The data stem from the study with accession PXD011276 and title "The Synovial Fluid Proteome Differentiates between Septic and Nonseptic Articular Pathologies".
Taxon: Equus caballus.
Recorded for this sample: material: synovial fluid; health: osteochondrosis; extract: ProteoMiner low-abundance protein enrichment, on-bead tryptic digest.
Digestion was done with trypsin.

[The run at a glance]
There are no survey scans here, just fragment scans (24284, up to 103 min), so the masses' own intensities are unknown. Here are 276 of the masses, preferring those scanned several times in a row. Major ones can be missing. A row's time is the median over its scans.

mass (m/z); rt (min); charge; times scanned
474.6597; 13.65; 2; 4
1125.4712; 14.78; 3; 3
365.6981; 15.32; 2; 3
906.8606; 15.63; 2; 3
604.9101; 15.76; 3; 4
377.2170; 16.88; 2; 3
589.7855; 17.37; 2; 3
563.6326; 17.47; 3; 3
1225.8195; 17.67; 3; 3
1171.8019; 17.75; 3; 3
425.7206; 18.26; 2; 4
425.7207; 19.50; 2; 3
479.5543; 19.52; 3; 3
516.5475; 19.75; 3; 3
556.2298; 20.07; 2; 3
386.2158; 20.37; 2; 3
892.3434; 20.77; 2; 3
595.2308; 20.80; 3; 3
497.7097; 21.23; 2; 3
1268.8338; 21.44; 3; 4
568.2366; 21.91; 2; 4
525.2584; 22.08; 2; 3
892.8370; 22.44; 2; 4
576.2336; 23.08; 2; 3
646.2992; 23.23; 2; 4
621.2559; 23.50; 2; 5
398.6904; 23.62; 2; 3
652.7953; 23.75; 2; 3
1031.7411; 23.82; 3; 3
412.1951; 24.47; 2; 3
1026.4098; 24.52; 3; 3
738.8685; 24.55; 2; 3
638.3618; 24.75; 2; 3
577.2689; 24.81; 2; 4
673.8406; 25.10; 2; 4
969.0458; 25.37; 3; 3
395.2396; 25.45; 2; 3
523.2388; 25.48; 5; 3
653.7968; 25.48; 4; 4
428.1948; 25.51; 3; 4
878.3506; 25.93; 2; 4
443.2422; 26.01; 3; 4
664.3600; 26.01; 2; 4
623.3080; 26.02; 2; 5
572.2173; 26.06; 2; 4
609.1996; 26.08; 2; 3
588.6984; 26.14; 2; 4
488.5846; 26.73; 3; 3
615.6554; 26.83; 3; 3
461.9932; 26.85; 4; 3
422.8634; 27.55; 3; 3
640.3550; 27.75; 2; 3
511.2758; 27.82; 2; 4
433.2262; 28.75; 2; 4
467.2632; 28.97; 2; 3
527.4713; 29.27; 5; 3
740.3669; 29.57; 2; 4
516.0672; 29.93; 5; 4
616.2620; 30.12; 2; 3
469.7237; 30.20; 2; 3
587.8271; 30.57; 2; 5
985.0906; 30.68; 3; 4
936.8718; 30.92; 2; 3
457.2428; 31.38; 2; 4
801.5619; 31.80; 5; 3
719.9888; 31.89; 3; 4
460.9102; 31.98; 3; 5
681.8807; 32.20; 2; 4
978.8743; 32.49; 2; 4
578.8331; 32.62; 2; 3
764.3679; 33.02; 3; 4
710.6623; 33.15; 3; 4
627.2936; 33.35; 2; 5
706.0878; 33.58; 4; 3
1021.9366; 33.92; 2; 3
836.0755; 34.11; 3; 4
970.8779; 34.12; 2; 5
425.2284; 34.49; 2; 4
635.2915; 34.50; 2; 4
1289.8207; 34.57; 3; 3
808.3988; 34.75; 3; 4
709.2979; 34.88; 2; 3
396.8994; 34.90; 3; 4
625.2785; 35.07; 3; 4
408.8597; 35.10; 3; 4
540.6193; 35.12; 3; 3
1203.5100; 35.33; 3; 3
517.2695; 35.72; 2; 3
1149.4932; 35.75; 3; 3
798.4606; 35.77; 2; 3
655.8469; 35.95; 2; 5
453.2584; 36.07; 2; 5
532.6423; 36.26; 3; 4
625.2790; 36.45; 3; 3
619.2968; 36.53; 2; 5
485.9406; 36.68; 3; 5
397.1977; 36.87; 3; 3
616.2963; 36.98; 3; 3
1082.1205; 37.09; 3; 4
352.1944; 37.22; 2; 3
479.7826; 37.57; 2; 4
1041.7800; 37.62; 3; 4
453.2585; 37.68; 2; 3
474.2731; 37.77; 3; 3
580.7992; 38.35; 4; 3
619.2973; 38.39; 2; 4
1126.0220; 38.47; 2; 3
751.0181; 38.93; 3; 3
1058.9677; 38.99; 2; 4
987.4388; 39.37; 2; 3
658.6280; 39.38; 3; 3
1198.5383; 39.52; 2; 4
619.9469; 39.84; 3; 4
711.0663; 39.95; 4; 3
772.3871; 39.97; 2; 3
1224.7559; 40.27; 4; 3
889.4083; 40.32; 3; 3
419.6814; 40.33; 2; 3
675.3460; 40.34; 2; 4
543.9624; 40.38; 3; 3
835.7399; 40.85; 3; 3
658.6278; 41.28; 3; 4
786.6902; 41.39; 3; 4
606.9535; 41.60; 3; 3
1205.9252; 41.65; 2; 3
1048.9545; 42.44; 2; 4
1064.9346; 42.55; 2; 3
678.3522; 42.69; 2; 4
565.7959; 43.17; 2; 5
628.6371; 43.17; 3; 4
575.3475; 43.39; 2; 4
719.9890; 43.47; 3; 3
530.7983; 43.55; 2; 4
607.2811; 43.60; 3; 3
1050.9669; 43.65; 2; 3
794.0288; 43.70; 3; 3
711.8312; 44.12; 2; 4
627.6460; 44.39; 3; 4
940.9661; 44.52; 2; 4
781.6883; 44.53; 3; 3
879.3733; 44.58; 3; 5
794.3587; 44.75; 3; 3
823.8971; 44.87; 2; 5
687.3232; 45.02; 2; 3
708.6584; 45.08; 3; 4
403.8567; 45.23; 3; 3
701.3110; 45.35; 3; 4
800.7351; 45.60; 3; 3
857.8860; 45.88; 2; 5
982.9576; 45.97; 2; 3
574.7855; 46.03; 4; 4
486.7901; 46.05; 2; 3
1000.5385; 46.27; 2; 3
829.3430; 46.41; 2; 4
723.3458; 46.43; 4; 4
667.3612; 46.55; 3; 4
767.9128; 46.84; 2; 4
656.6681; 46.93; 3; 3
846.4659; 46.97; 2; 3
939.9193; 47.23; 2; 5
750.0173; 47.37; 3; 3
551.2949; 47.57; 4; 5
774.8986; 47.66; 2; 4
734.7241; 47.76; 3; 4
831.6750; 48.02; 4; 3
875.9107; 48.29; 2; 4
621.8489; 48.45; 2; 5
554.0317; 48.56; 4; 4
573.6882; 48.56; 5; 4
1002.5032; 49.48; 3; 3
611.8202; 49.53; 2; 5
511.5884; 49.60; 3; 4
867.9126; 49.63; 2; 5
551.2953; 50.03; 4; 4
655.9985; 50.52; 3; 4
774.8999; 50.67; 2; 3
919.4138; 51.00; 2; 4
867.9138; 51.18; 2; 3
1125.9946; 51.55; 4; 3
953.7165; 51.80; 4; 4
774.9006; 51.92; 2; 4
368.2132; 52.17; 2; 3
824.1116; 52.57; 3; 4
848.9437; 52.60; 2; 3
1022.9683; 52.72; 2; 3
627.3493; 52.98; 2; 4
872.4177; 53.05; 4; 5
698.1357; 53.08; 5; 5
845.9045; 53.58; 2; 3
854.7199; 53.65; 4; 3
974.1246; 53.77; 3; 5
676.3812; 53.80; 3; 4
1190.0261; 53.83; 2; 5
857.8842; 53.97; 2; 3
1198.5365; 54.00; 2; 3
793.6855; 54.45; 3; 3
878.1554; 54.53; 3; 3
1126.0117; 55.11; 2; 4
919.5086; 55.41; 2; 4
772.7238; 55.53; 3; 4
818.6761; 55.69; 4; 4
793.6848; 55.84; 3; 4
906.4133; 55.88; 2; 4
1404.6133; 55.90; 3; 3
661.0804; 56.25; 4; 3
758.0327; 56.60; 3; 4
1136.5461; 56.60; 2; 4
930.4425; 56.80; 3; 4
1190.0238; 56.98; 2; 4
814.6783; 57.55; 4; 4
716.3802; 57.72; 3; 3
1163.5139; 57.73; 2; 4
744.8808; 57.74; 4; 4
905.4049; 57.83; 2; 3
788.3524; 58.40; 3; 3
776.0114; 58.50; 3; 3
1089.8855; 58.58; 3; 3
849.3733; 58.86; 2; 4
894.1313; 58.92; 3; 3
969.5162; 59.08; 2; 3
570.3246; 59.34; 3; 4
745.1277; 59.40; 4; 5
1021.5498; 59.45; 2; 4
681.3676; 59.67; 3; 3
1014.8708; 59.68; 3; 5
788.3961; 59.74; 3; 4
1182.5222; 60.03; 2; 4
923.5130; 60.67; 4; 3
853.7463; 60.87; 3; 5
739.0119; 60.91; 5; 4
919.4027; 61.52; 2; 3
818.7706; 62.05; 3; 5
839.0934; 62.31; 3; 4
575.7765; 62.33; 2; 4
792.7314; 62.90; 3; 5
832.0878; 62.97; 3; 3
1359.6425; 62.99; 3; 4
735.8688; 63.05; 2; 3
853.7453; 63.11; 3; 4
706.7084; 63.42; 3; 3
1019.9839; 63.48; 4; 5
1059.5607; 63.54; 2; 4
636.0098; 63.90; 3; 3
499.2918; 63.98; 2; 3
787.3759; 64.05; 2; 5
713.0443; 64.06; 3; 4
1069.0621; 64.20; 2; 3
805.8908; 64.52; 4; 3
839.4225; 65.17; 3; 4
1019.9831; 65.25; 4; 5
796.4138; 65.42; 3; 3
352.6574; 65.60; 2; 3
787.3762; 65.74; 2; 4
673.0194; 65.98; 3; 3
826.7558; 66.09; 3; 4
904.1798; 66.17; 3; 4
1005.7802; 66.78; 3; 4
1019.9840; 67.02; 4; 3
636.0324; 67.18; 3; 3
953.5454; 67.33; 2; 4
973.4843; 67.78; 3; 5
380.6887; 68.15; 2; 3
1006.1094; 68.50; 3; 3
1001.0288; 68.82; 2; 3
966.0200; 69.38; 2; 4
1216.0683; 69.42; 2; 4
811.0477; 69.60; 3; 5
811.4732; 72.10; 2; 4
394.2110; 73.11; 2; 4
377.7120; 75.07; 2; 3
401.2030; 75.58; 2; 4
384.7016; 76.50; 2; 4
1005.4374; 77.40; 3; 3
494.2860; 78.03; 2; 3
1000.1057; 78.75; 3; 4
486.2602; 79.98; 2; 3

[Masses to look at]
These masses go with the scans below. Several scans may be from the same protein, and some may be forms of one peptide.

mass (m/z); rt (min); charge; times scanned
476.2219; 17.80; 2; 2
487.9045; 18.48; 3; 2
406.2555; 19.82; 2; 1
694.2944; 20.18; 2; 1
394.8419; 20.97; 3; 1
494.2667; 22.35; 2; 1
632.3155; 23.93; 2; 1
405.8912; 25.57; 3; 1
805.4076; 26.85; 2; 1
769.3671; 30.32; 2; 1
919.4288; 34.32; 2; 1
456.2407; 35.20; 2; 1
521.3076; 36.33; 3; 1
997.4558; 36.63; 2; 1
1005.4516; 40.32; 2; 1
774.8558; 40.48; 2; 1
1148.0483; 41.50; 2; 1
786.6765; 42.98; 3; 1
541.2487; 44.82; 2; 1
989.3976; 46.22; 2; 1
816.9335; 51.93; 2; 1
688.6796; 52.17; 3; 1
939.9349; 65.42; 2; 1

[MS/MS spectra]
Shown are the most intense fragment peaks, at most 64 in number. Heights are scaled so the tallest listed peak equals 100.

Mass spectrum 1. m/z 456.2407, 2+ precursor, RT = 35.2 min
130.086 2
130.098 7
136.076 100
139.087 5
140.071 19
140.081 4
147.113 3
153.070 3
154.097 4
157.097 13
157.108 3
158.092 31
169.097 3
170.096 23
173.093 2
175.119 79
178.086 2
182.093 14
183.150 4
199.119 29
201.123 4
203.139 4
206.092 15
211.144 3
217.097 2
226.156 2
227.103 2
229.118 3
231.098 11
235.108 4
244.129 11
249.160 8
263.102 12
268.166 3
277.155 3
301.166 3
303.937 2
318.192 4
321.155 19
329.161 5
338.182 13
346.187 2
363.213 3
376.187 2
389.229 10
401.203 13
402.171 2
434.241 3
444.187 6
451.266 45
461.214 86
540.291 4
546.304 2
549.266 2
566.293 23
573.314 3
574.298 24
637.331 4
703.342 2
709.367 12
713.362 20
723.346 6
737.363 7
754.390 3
Call: SLHLDGNR (90%)
Peak assignments:
ion	m/z
y1-18	157.108
y1-17	158.092
y1	175.119
b2	201.123
int LD	229.118
b3	338.182
y3	346.187
y4-17	444.187
b4	451.266
y4	461.214
b5	566.293
y5	574.298
a7	709.367
b7	737.363

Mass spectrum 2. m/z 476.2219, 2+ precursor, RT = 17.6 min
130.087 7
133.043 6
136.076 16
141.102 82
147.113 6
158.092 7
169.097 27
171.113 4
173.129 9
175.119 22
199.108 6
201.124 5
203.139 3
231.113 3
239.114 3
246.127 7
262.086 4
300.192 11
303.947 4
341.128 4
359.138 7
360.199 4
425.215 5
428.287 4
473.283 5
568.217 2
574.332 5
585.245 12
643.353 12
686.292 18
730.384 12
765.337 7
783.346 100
Call: APPTC(cam)YSR (99%)
Peak assignments:
ion	m/z
immonium C(cam)	133.043
immonium Y	136.076
a2	141.102
y1-17	158.092
b2	169.097
int PT-28	171.113
y1	175.119
int PT	199.108
int TC(cam)	262.086
int PTC(cam)-18	341.128
int PTC(cam)	359.138
y3	425.215
y4-17	568.217
y4	585.245
y5	686.292
y6-18	765.337
y6	783.346

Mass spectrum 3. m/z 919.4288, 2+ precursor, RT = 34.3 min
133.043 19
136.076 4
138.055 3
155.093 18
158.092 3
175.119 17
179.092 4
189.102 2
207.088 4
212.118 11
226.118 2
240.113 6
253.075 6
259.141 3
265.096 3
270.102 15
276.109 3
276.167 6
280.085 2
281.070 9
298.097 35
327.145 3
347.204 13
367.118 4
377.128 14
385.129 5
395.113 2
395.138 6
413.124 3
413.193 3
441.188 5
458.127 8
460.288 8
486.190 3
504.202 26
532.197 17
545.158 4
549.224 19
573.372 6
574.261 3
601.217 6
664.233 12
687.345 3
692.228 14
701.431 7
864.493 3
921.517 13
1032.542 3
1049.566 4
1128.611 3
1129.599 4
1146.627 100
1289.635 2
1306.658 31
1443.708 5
Call: FSC(cam)HC(cam)PQGYQLLATR (99%)
Peak assignments:
ion	m/z
immonium C(cam)	133.043
immonium Y	136.076
y1-17	158.092
y1	175.119
int PQ	226.118
y2-17	259.141
int C(cam)H-28	270.102
y2	276.167
int C(cam)H	298.097
y3	347.204
int SC(cam)H-18	367.118
b3-18	377.128
int SC(cam)H	385.129
b3	395.138
int C(cam)HC(cam)	458.127
y4	460.288
a4	504.202
b4	532.197
int SC(cam)HC(cam)	545.158
y5	573.372
int PQGYQ	574.261
a5	664.233
int PQGYQL	687.345
b5	692.228
y6	701.431
y7	864.493
y8	921.517
y9-17	1032.542
y9	1049.566
y10-18	1128.611
y10-17	1129.599
y10	1146.627
y11-17	1289.635
y11	1306.658
y12	1443.708

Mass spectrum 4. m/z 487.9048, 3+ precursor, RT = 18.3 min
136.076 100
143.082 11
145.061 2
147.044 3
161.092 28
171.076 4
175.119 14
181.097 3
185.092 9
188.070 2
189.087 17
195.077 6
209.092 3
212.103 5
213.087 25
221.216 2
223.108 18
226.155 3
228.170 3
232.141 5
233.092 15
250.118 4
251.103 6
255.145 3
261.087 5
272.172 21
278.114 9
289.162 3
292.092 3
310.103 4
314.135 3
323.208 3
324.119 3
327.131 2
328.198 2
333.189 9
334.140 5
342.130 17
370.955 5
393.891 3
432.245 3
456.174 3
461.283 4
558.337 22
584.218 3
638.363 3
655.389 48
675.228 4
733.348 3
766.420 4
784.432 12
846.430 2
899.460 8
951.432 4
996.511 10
Call: TSYNPDEPPKTGR (99%)
Peak assignments:
ion	m/z
immonium Y	136.076
a2	161.092
b2-18	171.076
y1	175.119
int PD-28	185.092
b2	189.087
int NP	212.103
int PD	213.087
int SY-28	223.108
int PK	226.155
y2	232.141
int SY-18	233.092
int YN-28	250.118
int SY	251.103
int YN	278.114
int PPK	323.208
int PDE-18	324.119
int NPD	327.131
y6^2	328.198
y3	333.189
b3-18	334.140
int PDE	342.130
int NPDE	456.174
y4	461.283
y5	558.337
y6-17	638.363
y6	655.389
y7-18	766.420
y7	784.432
y8	899.460
y9	996.511

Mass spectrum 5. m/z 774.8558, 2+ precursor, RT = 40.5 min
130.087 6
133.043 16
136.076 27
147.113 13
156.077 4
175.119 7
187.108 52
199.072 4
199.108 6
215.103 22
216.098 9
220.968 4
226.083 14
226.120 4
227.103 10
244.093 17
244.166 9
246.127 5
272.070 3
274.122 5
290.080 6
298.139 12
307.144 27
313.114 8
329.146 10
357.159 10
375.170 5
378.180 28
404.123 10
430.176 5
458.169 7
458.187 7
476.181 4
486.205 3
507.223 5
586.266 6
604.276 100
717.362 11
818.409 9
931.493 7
Call: DVNEC(cam)LTIPEAC(cam)K (99%)
Peak assignments:
ion	m/z
y1-17	130.087
immonium C(cam)	133.043
y1	147.113
a2	187.108
int PE-28	199.108
b2	215.103
int NE-28	216.098
int NE-18	226.083
int PE	227.103
int NE	244.093
int C(cam)L-28	246.127
int EC(cam)-18	272.070
int C(cam)L	274.122
int EC(cam)	290.080
int PEA	298.139
y2	307.144
b3	329.146
int C(cam)LT-18	357.159
int C(cam)LT	375.170
y3	378.180
int NEC(cam)	404.123
int PEAC(cam)	458.169
b4	458.187
y4	507.223
y5-18	586.266
y5	604.276
y6	717.362
y7	818.409
y8	931.493

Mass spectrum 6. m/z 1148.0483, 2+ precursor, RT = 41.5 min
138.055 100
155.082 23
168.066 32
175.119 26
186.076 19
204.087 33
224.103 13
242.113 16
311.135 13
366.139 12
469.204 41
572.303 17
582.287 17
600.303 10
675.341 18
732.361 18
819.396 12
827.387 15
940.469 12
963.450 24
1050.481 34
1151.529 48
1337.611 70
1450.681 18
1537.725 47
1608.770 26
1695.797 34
Call: PGSSGTLSASIWTSGSSGPGSASTR (98%)
Peak assignments:
ion	m/z
b2	155.082
y1	175.119
b3-18	224.103
b3	242.113
b4-18	311.135
b6-18	469.204
a7	572.303
b7-18	582.287
b7	600.303
y7	675.341
y8	732.361
y9	819.396
b10-18	827.387
b11-18	940.469
y11	963.450
y12	1050.481
y13	1151.529
y14	1337.611
y15	1450.681
y16	1537.725
y17	1608.770
y18	1695.797

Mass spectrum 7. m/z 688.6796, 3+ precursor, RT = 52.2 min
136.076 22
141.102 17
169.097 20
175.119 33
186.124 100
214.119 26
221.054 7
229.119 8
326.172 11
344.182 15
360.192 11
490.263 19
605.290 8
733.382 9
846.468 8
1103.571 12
Call: NVLDSEFGVEQLKDSIDR (90%)
Peak assignments:
ion	m/z
y1	175.119
a2	186.124
b2	214.119
int LD	229.119
y4	490.263
y5	605.290
y6	733.382
y7	846.468
y9	1103.571

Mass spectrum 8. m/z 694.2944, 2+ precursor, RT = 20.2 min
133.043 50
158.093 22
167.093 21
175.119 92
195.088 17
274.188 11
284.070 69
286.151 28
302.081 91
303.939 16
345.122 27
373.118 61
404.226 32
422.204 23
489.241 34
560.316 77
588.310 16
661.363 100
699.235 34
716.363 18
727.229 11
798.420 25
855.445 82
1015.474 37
Call: C(pyrocam)SAAC(cam)GHTGVQTR (70%)
Peak assignments:
ion	m/z
immonium C(cam)	133.043
y1-17	158.093
int GH-28	167.093
y1	175.119
int GH	195.088
b3-18	284.070
b3	302.081
a4	345.122
b4	373.118
y3	404.226
y5	560.316
y6	661.363
a7	699.235
b7	727.229
y7	798.420
y8	855.445
y9	1015.474

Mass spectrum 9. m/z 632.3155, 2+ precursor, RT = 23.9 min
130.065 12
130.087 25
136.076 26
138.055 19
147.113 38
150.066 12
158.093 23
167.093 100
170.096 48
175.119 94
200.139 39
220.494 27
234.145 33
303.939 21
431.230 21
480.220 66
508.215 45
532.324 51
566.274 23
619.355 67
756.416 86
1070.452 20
Call: (pyro)-QTTGHHSPLFR (90%)
Peak assignments:
ion	m/z
y1-17	158.093
y1	175.119
a5	480.220
b5	508.215
y4	532.324
y5	619.355
y6	756.416

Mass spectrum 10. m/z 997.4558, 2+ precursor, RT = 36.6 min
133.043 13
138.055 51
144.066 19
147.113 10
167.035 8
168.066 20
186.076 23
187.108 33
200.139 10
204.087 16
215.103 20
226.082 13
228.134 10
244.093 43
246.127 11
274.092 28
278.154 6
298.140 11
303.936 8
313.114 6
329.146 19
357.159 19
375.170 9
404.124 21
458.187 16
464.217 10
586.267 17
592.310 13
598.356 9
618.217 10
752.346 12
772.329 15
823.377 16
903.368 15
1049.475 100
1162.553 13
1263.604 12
Compared with scan 5, the neutral mass is about 445.20 Da heavier. Recurring here: scan 5's b2, b3, b4 and y1. Moved by the same mass: that scan's y2 to 752.346 (y6 here), y3 to 823.377 (y7 here), y5 to 1049.475 (y9 here), y6 to 1162.553 (y10 here), y7 to 1263.604 (y11 here).
Call: DVNEC(cam)LTIPEAC(cam)KGEMK (99%)
Peak assignments:
ion	m/z
immonium C(cam)	133.043
y1	147.113
a2	187.108
b2	215.103
int NE-18	226.082
int NE	244.093
y2	278.154
int PEA	298.140
b3	329.146
int C(cam)LT-18	357.159
int C(cam)LT	375.170
int NEC(cam)	404.124
b4	458.187
y4	464.217
int PEAC(cam)K	586.267
y5	592.310
b5	618.217
y6	752.346
y7	823.377
y9	1049.475
y10	1162.553
y11	1263.604

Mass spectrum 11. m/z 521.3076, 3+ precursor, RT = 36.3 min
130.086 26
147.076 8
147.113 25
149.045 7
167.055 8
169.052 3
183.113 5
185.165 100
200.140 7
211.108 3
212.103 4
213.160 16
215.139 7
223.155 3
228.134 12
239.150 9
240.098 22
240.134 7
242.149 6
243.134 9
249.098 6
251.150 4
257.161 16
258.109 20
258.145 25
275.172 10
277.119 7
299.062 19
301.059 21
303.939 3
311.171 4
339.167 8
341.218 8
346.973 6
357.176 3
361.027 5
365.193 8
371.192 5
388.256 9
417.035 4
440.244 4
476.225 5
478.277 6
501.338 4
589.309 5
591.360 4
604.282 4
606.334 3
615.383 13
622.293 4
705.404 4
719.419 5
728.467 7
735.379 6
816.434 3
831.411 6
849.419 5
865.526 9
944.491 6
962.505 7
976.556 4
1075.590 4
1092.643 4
Call: VIEQVQHINLLQK (99%)
Peak assignments:
ion	m/z
y1-17	130.086
y1	147.113
a2	185.165
int QV-28	200.140
b2	213.160
int IE-28	215.139
int HI-28	223.155
int QV	228.134
int EQ-18	240.098
int LQ	242.149
int IE	243.134
int HI	251.150
y2-18	257.161
int EQ	258.109
y2-17	258.145
y2	275.172
int EQV-18	339.167
int INL	341.218
int EQV	357.176
int VQH	365.193
int IEQ	371.192
y3	388.256
int VQHI	478.277
y4	501.338
y5	615.383
y6	728.467
b7-18	816.434
y7	865.526
y8-17	976.556
y9	1092.643

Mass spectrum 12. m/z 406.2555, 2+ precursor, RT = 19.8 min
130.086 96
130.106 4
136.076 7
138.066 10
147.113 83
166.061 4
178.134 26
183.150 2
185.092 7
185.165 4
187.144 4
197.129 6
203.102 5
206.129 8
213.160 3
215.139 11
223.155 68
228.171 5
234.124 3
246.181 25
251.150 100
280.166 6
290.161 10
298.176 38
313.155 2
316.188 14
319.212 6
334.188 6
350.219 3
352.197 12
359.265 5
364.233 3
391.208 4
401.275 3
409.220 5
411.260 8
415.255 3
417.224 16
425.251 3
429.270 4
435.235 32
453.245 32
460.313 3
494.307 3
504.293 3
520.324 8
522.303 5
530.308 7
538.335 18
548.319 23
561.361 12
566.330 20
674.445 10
Call: HLTTLVK (99%)
Peak assignments:
ion	m/z
y1-17	130.086
y1	147.113
int TT-18	185.092
int LV-28	185.165
int LT-28	187.144
int LT-18	197.129
int TT	203.102
int LV	213.160
int LT	215.139
a2	223.155
y2-18	228.171
y2	246.181
b2	251.150
int LTT-18	298.176
int LTT	316.188
b3-18	334.188
b3	352.197
y3	359.265
int TTLV	415.255
a4	425.251
int LTTL	429.270
b4-18	435.235
b4	453.245
y4	460.313
a5	538.335
b5-18	548.319
y5	561.361
b5	566.330
y6	674.445

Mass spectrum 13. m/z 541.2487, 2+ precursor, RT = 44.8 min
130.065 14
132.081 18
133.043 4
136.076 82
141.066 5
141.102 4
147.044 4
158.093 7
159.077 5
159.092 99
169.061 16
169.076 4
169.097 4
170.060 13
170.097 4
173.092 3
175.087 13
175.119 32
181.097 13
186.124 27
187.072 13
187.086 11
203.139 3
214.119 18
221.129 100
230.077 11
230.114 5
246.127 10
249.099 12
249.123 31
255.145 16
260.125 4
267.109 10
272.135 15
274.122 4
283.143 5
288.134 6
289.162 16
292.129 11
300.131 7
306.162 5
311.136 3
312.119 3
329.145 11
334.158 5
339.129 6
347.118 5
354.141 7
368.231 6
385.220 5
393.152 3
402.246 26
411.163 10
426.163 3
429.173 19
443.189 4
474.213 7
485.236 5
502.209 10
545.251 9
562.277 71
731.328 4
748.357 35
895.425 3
Call: EGFWC(cam)LNR (99%)
Peak assignments:
ion	m/z
immonium C(cam)	133.043
y1-17	158.093
a2	159.077
immonium W	159.092
b2-18	169.061
y1	175.119
b2	187.072
y2-17	272.135
y2	289.162
y3-17	385.220
y3	402.246
b4-18	502.209
y4-17	545.251
y4	562.277
y5-17	731.328
y5	748.357
y6	895.425

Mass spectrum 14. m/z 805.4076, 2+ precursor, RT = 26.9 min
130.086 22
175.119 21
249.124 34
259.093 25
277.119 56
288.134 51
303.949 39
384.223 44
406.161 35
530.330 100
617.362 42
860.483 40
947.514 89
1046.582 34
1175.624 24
Call: GTFEEVSGSVSPGTKK (90%)
Peak assignments:
ion	m/z
y1-17	130.086
int TF	249.124
int EE	259.093
int FE	277.119
b3-18	288.134
int PGTK	384.223
int FEE	406.161
y5	530.330
y6	617.362
y9	860.483
y10	947.514
y11	1046.582
y12	1175.624

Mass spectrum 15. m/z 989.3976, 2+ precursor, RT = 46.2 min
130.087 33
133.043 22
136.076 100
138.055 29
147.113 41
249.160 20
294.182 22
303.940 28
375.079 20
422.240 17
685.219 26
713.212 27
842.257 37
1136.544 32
Call: C(pyrocam)AC(cam)SNHEPYFGYSGAFK (40%)
Peak assignments:
ion	m/z
y1-17	130.087
immonium C(cam)	133.043
immonium Y	136.076
y1	147.113
y2	294.182
b3	375.079
y4	422.240
a6	685.219
b6	713.212
b7	842.257
y10	1136.544

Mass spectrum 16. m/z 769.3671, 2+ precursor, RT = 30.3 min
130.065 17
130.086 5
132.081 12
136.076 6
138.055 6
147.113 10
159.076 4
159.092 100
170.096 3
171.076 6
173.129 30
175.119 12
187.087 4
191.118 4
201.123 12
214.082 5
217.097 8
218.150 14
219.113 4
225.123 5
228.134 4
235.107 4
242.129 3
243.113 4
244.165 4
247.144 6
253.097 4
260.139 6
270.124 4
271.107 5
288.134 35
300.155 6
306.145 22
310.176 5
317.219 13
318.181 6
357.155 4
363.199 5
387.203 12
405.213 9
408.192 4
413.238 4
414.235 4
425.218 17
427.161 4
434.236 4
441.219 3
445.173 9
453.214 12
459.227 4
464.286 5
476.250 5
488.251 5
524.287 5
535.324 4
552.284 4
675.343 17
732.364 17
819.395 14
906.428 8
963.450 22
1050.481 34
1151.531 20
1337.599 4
Against scan 6, the neutral mass is about 757.36 Da lighter. The peaks in common include that scan's y1, y7, y8, y9, y11, y12, y13 and y14.
Call: SIWTSGSSGPGSASTR (99%)
Peak assignments:
ion	m/z
int SA	159.076
immonium W	159.092
a2	173.129
y1	175.119
b2	201.123
int WT-28	260.139
int WT-18	270.124
int WT	288.134
y3	363.199
b3	387.203
y4	434.236
b4	488.251
y7	675.343
y8	732.364
y9	819.395
y10	906.428
y11	963.450
y12	1050.481
y13	1151.531
y14	1337.599

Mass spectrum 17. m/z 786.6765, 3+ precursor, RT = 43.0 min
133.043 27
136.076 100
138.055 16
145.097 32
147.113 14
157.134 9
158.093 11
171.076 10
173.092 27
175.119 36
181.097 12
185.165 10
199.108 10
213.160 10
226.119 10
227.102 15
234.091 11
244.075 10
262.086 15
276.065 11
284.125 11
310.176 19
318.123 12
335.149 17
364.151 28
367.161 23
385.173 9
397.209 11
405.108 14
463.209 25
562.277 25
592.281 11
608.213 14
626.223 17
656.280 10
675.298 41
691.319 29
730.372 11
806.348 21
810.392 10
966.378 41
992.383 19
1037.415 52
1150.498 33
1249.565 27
Call: C(cam)TYSNPEGTVVLAC(cam)DEVQC(cam)R (99%)
Peak assignments:
ion	m/z
a1	133.043
immonium Y	136.076
y1-17	158.093
y1	175.119
int VL-28	185.165
int PE-28	199.108
int VL	213.160
int PE	227.102
a2	234.091
b2-18	244.075
b2	262.086
int C(cam)D	276.065
int PEG	284.125
y2-17	318.123
y2	335.149
int PEGT	385.173
int C(cam)DE	405.108
y3	463.209
y4	562.277
b5-18	608.213
b5	626.223
y5	691.319
y6	806.348
y7	966.378
b9-18	992.383
y8	1037.415
y9	1150.498
y10	1249.565

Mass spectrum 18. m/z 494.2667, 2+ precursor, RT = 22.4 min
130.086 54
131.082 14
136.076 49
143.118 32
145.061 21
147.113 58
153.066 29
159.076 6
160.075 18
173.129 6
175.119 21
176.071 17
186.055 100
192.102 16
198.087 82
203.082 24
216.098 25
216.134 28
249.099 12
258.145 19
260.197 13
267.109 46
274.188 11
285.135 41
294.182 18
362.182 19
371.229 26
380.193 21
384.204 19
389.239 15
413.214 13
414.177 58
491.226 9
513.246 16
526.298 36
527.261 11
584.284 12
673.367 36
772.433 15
Call: GSAVFHEIK (99%)
Peak assignments:
ion	m/z
y1-17	130.086
b2	145.061
y1	147.113
b3-18	198.087
b3	216.098
int SAV	258.145
y2	260.197
int HEI-18	362.182
y3-18	371.229
int HEI	380.193
int VFH	384.204
y3	389.239
int FHE	414.177
int VFHE	513.246
y4	526.298
int FHEI	527.261
y5	673.367
y6	772.433

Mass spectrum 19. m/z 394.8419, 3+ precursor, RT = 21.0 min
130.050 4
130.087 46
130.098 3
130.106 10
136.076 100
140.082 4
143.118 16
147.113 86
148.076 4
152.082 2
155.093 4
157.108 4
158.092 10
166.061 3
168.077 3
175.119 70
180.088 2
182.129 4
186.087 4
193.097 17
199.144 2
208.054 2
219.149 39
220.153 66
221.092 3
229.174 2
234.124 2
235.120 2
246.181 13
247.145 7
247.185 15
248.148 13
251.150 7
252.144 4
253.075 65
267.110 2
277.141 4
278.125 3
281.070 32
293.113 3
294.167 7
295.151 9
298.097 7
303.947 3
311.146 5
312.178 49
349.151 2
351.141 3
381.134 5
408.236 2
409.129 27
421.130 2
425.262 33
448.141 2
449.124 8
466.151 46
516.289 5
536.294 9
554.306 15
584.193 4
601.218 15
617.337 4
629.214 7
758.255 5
Call: C(pyrocam)HQGYELHR (75%)
Peak assignments:
ion	m/z
immonium Y	136.076
y1-18	157.108
y1-17	158.092
y1	175.119
int QG	186.087
int GY-28	193.097
int GY	221.092
int LH	251.150
a2	253.075
b2	281.070
int YE	293.113
y2-18	294.167
y2-17	295.151
y2	312.178
int QGY	349.151
a3	381.134
y3-17	408.236
b3	409.129
y3	425.262
b4-18	448.141
b4-17	449.124
b4	466.151
y4-18	536.294
y4	554.306
a5	601.218
b5	629.214
b6	758.255

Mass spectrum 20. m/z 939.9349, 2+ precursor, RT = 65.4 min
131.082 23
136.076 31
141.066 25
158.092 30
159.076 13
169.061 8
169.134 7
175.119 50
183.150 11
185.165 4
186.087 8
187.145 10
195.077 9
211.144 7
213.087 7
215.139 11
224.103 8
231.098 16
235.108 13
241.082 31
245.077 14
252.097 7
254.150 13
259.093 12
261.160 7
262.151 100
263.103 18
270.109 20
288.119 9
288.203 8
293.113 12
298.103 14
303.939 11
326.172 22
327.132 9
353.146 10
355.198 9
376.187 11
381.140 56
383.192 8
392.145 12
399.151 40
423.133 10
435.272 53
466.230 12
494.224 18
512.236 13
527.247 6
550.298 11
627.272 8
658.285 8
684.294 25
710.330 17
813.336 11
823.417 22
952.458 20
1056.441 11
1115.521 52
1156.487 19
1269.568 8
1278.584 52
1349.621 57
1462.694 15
Call: EEGTLAYYEIC(cam)DFLR (99%)
Peak assignments:
ion	m/z
int GT-28	131.082
immonium Y	136.076
int GT-18	141.066
y1-17	158.092
int GT	159.076
y1	175.119
int TL-28	187.145
int TL	215.139
a2	231.098
int AY	235.108
b2-18	241.082
b2	259.093
int FL	261.160
int DF	263.103
a3	288.119
y2	288.203
int YE	293.113
b3-18	298.103
int YY	327.132
int DFL	376.187
b4-18	399.151
int C(cam)DF	423.133
y3	435.272
b5-18	512.236
y4	550.298
y5	710.330
y6	823.417
y7	952.458
y8	1115.521
y9	1278.584
y10	1349.621
y11	1462.694

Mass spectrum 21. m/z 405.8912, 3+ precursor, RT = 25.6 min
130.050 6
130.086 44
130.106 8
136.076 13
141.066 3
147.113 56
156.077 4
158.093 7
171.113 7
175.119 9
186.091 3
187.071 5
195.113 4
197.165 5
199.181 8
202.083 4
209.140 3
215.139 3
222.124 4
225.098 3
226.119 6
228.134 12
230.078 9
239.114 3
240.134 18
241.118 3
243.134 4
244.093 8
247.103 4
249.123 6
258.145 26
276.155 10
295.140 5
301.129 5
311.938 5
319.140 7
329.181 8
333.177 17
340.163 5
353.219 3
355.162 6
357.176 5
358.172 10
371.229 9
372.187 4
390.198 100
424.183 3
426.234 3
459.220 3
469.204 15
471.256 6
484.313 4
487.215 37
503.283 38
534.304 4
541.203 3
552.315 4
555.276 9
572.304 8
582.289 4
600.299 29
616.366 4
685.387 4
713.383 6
Call: (cam)-GDKELLIGGEK (75%)
Peak assignments:
ion	m/z
y1-17	130.086
y1	147.113
int IG	171.113
int GE	187.071
a2	202.083
int EL-28	215.139
int IGG	228.134
b2	230.078
int EL	243.134
int GGE	244.093
y2-18	258.145
y2	276.155
y3	333.177
b3-18	340.163
int KEL-18	353.219
int IGGE	357.176
b3	358.172
int KEL	371.229
y4-18	372.187
y4	390.198
a4	459.220
b4-18	469.204
int KELL	484.313
b4	487.215
y5	503.283
a5	572.304
b5-18	582.289
b5	600.299
y6	616.366
a6	685.387
b6	713.383

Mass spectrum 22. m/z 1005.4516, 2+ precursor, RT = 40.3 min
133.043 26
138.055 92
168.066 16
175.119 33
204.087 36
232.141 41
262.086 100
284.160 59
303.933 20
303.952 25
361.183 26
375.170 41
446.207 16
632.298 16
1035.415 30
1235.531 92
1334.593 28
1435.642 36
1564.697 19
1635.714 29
Call: TC(cam)LAETVSLC(cam)NEAAEEGR (99%)
Peak assignments:
ion	m/z
immonium C(cam)	133.043
y1	175.119
y2	232.141
b2	262.086
y3	361.183
b3	375.170
b4	446.207
y6	632.298
y9	1035.415
y11	1235.531
y12	1334.593
y13	1435.642
y14	1564.697
y15	1635.714

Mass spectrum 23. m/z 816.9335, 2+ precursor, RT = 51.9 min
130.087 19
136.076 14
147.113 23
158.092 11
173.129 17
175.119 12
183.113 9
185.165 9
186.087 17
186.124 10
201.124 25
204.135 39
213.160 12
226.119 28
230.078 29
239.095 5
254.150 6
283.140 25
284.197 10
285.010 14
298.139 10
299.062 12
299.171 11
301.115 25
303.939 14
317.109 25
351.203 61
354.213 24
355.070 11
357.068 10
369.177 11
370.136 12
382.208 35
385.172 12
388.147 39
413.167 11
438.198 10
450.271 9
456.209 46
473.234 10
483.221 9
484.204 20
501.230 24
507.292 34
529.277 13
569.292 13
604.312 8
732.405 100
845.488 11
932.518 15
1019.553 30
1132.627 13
Call: LSDNALSSLPQGVFGK (99%)
Peak assignments:
ion	m/z
y1-17	130.087
y1	147.113
int NA-28	158.092
a2	173.129
b2-18	183.113
int NA	186.087
y2-18	186.124
b2	201.124
y2	204.135
int PQ	226.119
int DN	230.078
int PQG	283.140
b3-18	298.139
int NAL	299.171
int DNA	301.115
int SDN	317.109
y3	351.203
int PQGV	382.208
int SDNA	388.147
b4-17	413.167
y4	450.271
a5	473.234
b5-18	483.221
b5-17	484.204
b5	501.230
y5	507.292
int PQGVF	529.277
y7	732.405
y8	845.488
y9	932.518
y10	1019.553
y11	1132.627

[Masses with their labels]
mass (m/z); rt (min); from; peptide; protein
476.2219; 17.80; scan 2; APPTC(cam)YSR; CYTL1
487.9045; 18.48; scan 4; TSYNPDEPPKTGR; FGG
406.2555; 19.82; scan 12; HLTTLVK; CHI3L1
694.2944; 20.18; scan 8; C(pyrocam)SAAC(cam)GHTGVQTR (uncertain); CILP, if the peptide is right
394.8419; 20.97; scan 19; C(pyrocam)HQGYELHR (uncertain); EFEMP2, if the peptide is right
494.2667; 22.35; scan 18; GSAVFHEIK; CILP
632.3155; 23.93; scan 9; (pyro)-QTTGHHSPLFR; CHI3L1
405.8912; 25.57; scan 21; (cam)-GDKELLIGGEK (uncertain); FGA, if the peptide is right
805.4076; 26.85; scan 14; GTFEEVSGSVSPGTKK; FGA
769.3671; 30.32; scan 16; SIWTSGSSGPGSASTR; FGA
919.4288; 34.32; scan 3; FSC(cam)HC(cam)PQGYQLLATR; EFEMP2
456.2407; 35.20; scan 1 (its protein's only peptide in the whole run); SLHLDGNR; LRFN4 (rests on one peptide)
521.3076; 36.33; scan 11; VIEQVQHINLLQK; FGA
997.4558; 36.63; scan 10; DVNEC(cam)LTIPEAC(cam)KGEMK; EFEMP2
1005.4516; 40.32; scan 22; TC(cam)LAETVSLC(cam)NEAAEEGR; CILP
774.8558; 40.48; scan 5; DVNEC(cam)LTIPEAC(cam)K; EFEMP2
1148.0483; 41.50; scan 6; PGSSGTLSASIWTSGSSGPGSASTR; FGA
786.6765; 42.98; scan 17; C(cam)TYSNPEGTVVLAC(cam)DEVQC(cam)R; CPN2
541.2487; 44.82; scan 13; EGFWC(cam)LNR; CILP
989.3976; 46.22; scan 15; C(pyrocam)AC(cam)SNHEPYFGYSGAFK (only a guess); TF, if the peptide is right
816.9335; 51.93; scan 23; LSDNALSSLPQGVFGK; CPN2
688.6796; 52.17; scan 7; NVLDSEFGVEQLKDSIDR; PLA2G7
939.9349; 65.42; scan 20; EEGTLAYYEIC(cam)DFLR; CHI3L1

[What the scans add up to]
- Scans 3, 5 and 10: 3 peptides of EGF-containing fibulin-like extracellular matrix protein 2 (EFEMP2, A0A5F5PL54). These scans cover residues 128-144 and 339-353 of its 517 residues. Scan 19 may belong here too.
- Scans 6, 11, 14 and 16: 4 peptides of Fibrinogen alpha chain (FGA, A0A3Q2HTG2). These scans cover residues 142-154, 387-411 and 517-532 of its 733 residues. Scan 21 may belong here too.
- Scans 9, 12 and 20: 3 peptides of Chitinase-3-like protein 1 (CHI3L1, A0A3Q2LG11). These scans cover residues 153-159, 218-228 and 294-308 of its 387 residues.
- Scans 13, 18 and 22: 3 peptides of Cartilage intermediate layer protein (CILP, F7C2J3). These scans cover residues 126-133, 187-204 and 572-580 of its 1195 residues. Scan 8 may belong here too.
- Scans 17 and 23: 2 peptides of Carboxypeptidase N subunit 2 (CPN2, A0A9L0SFU2). These scans cover residues 243-258 and 524-543 of its 590 residues.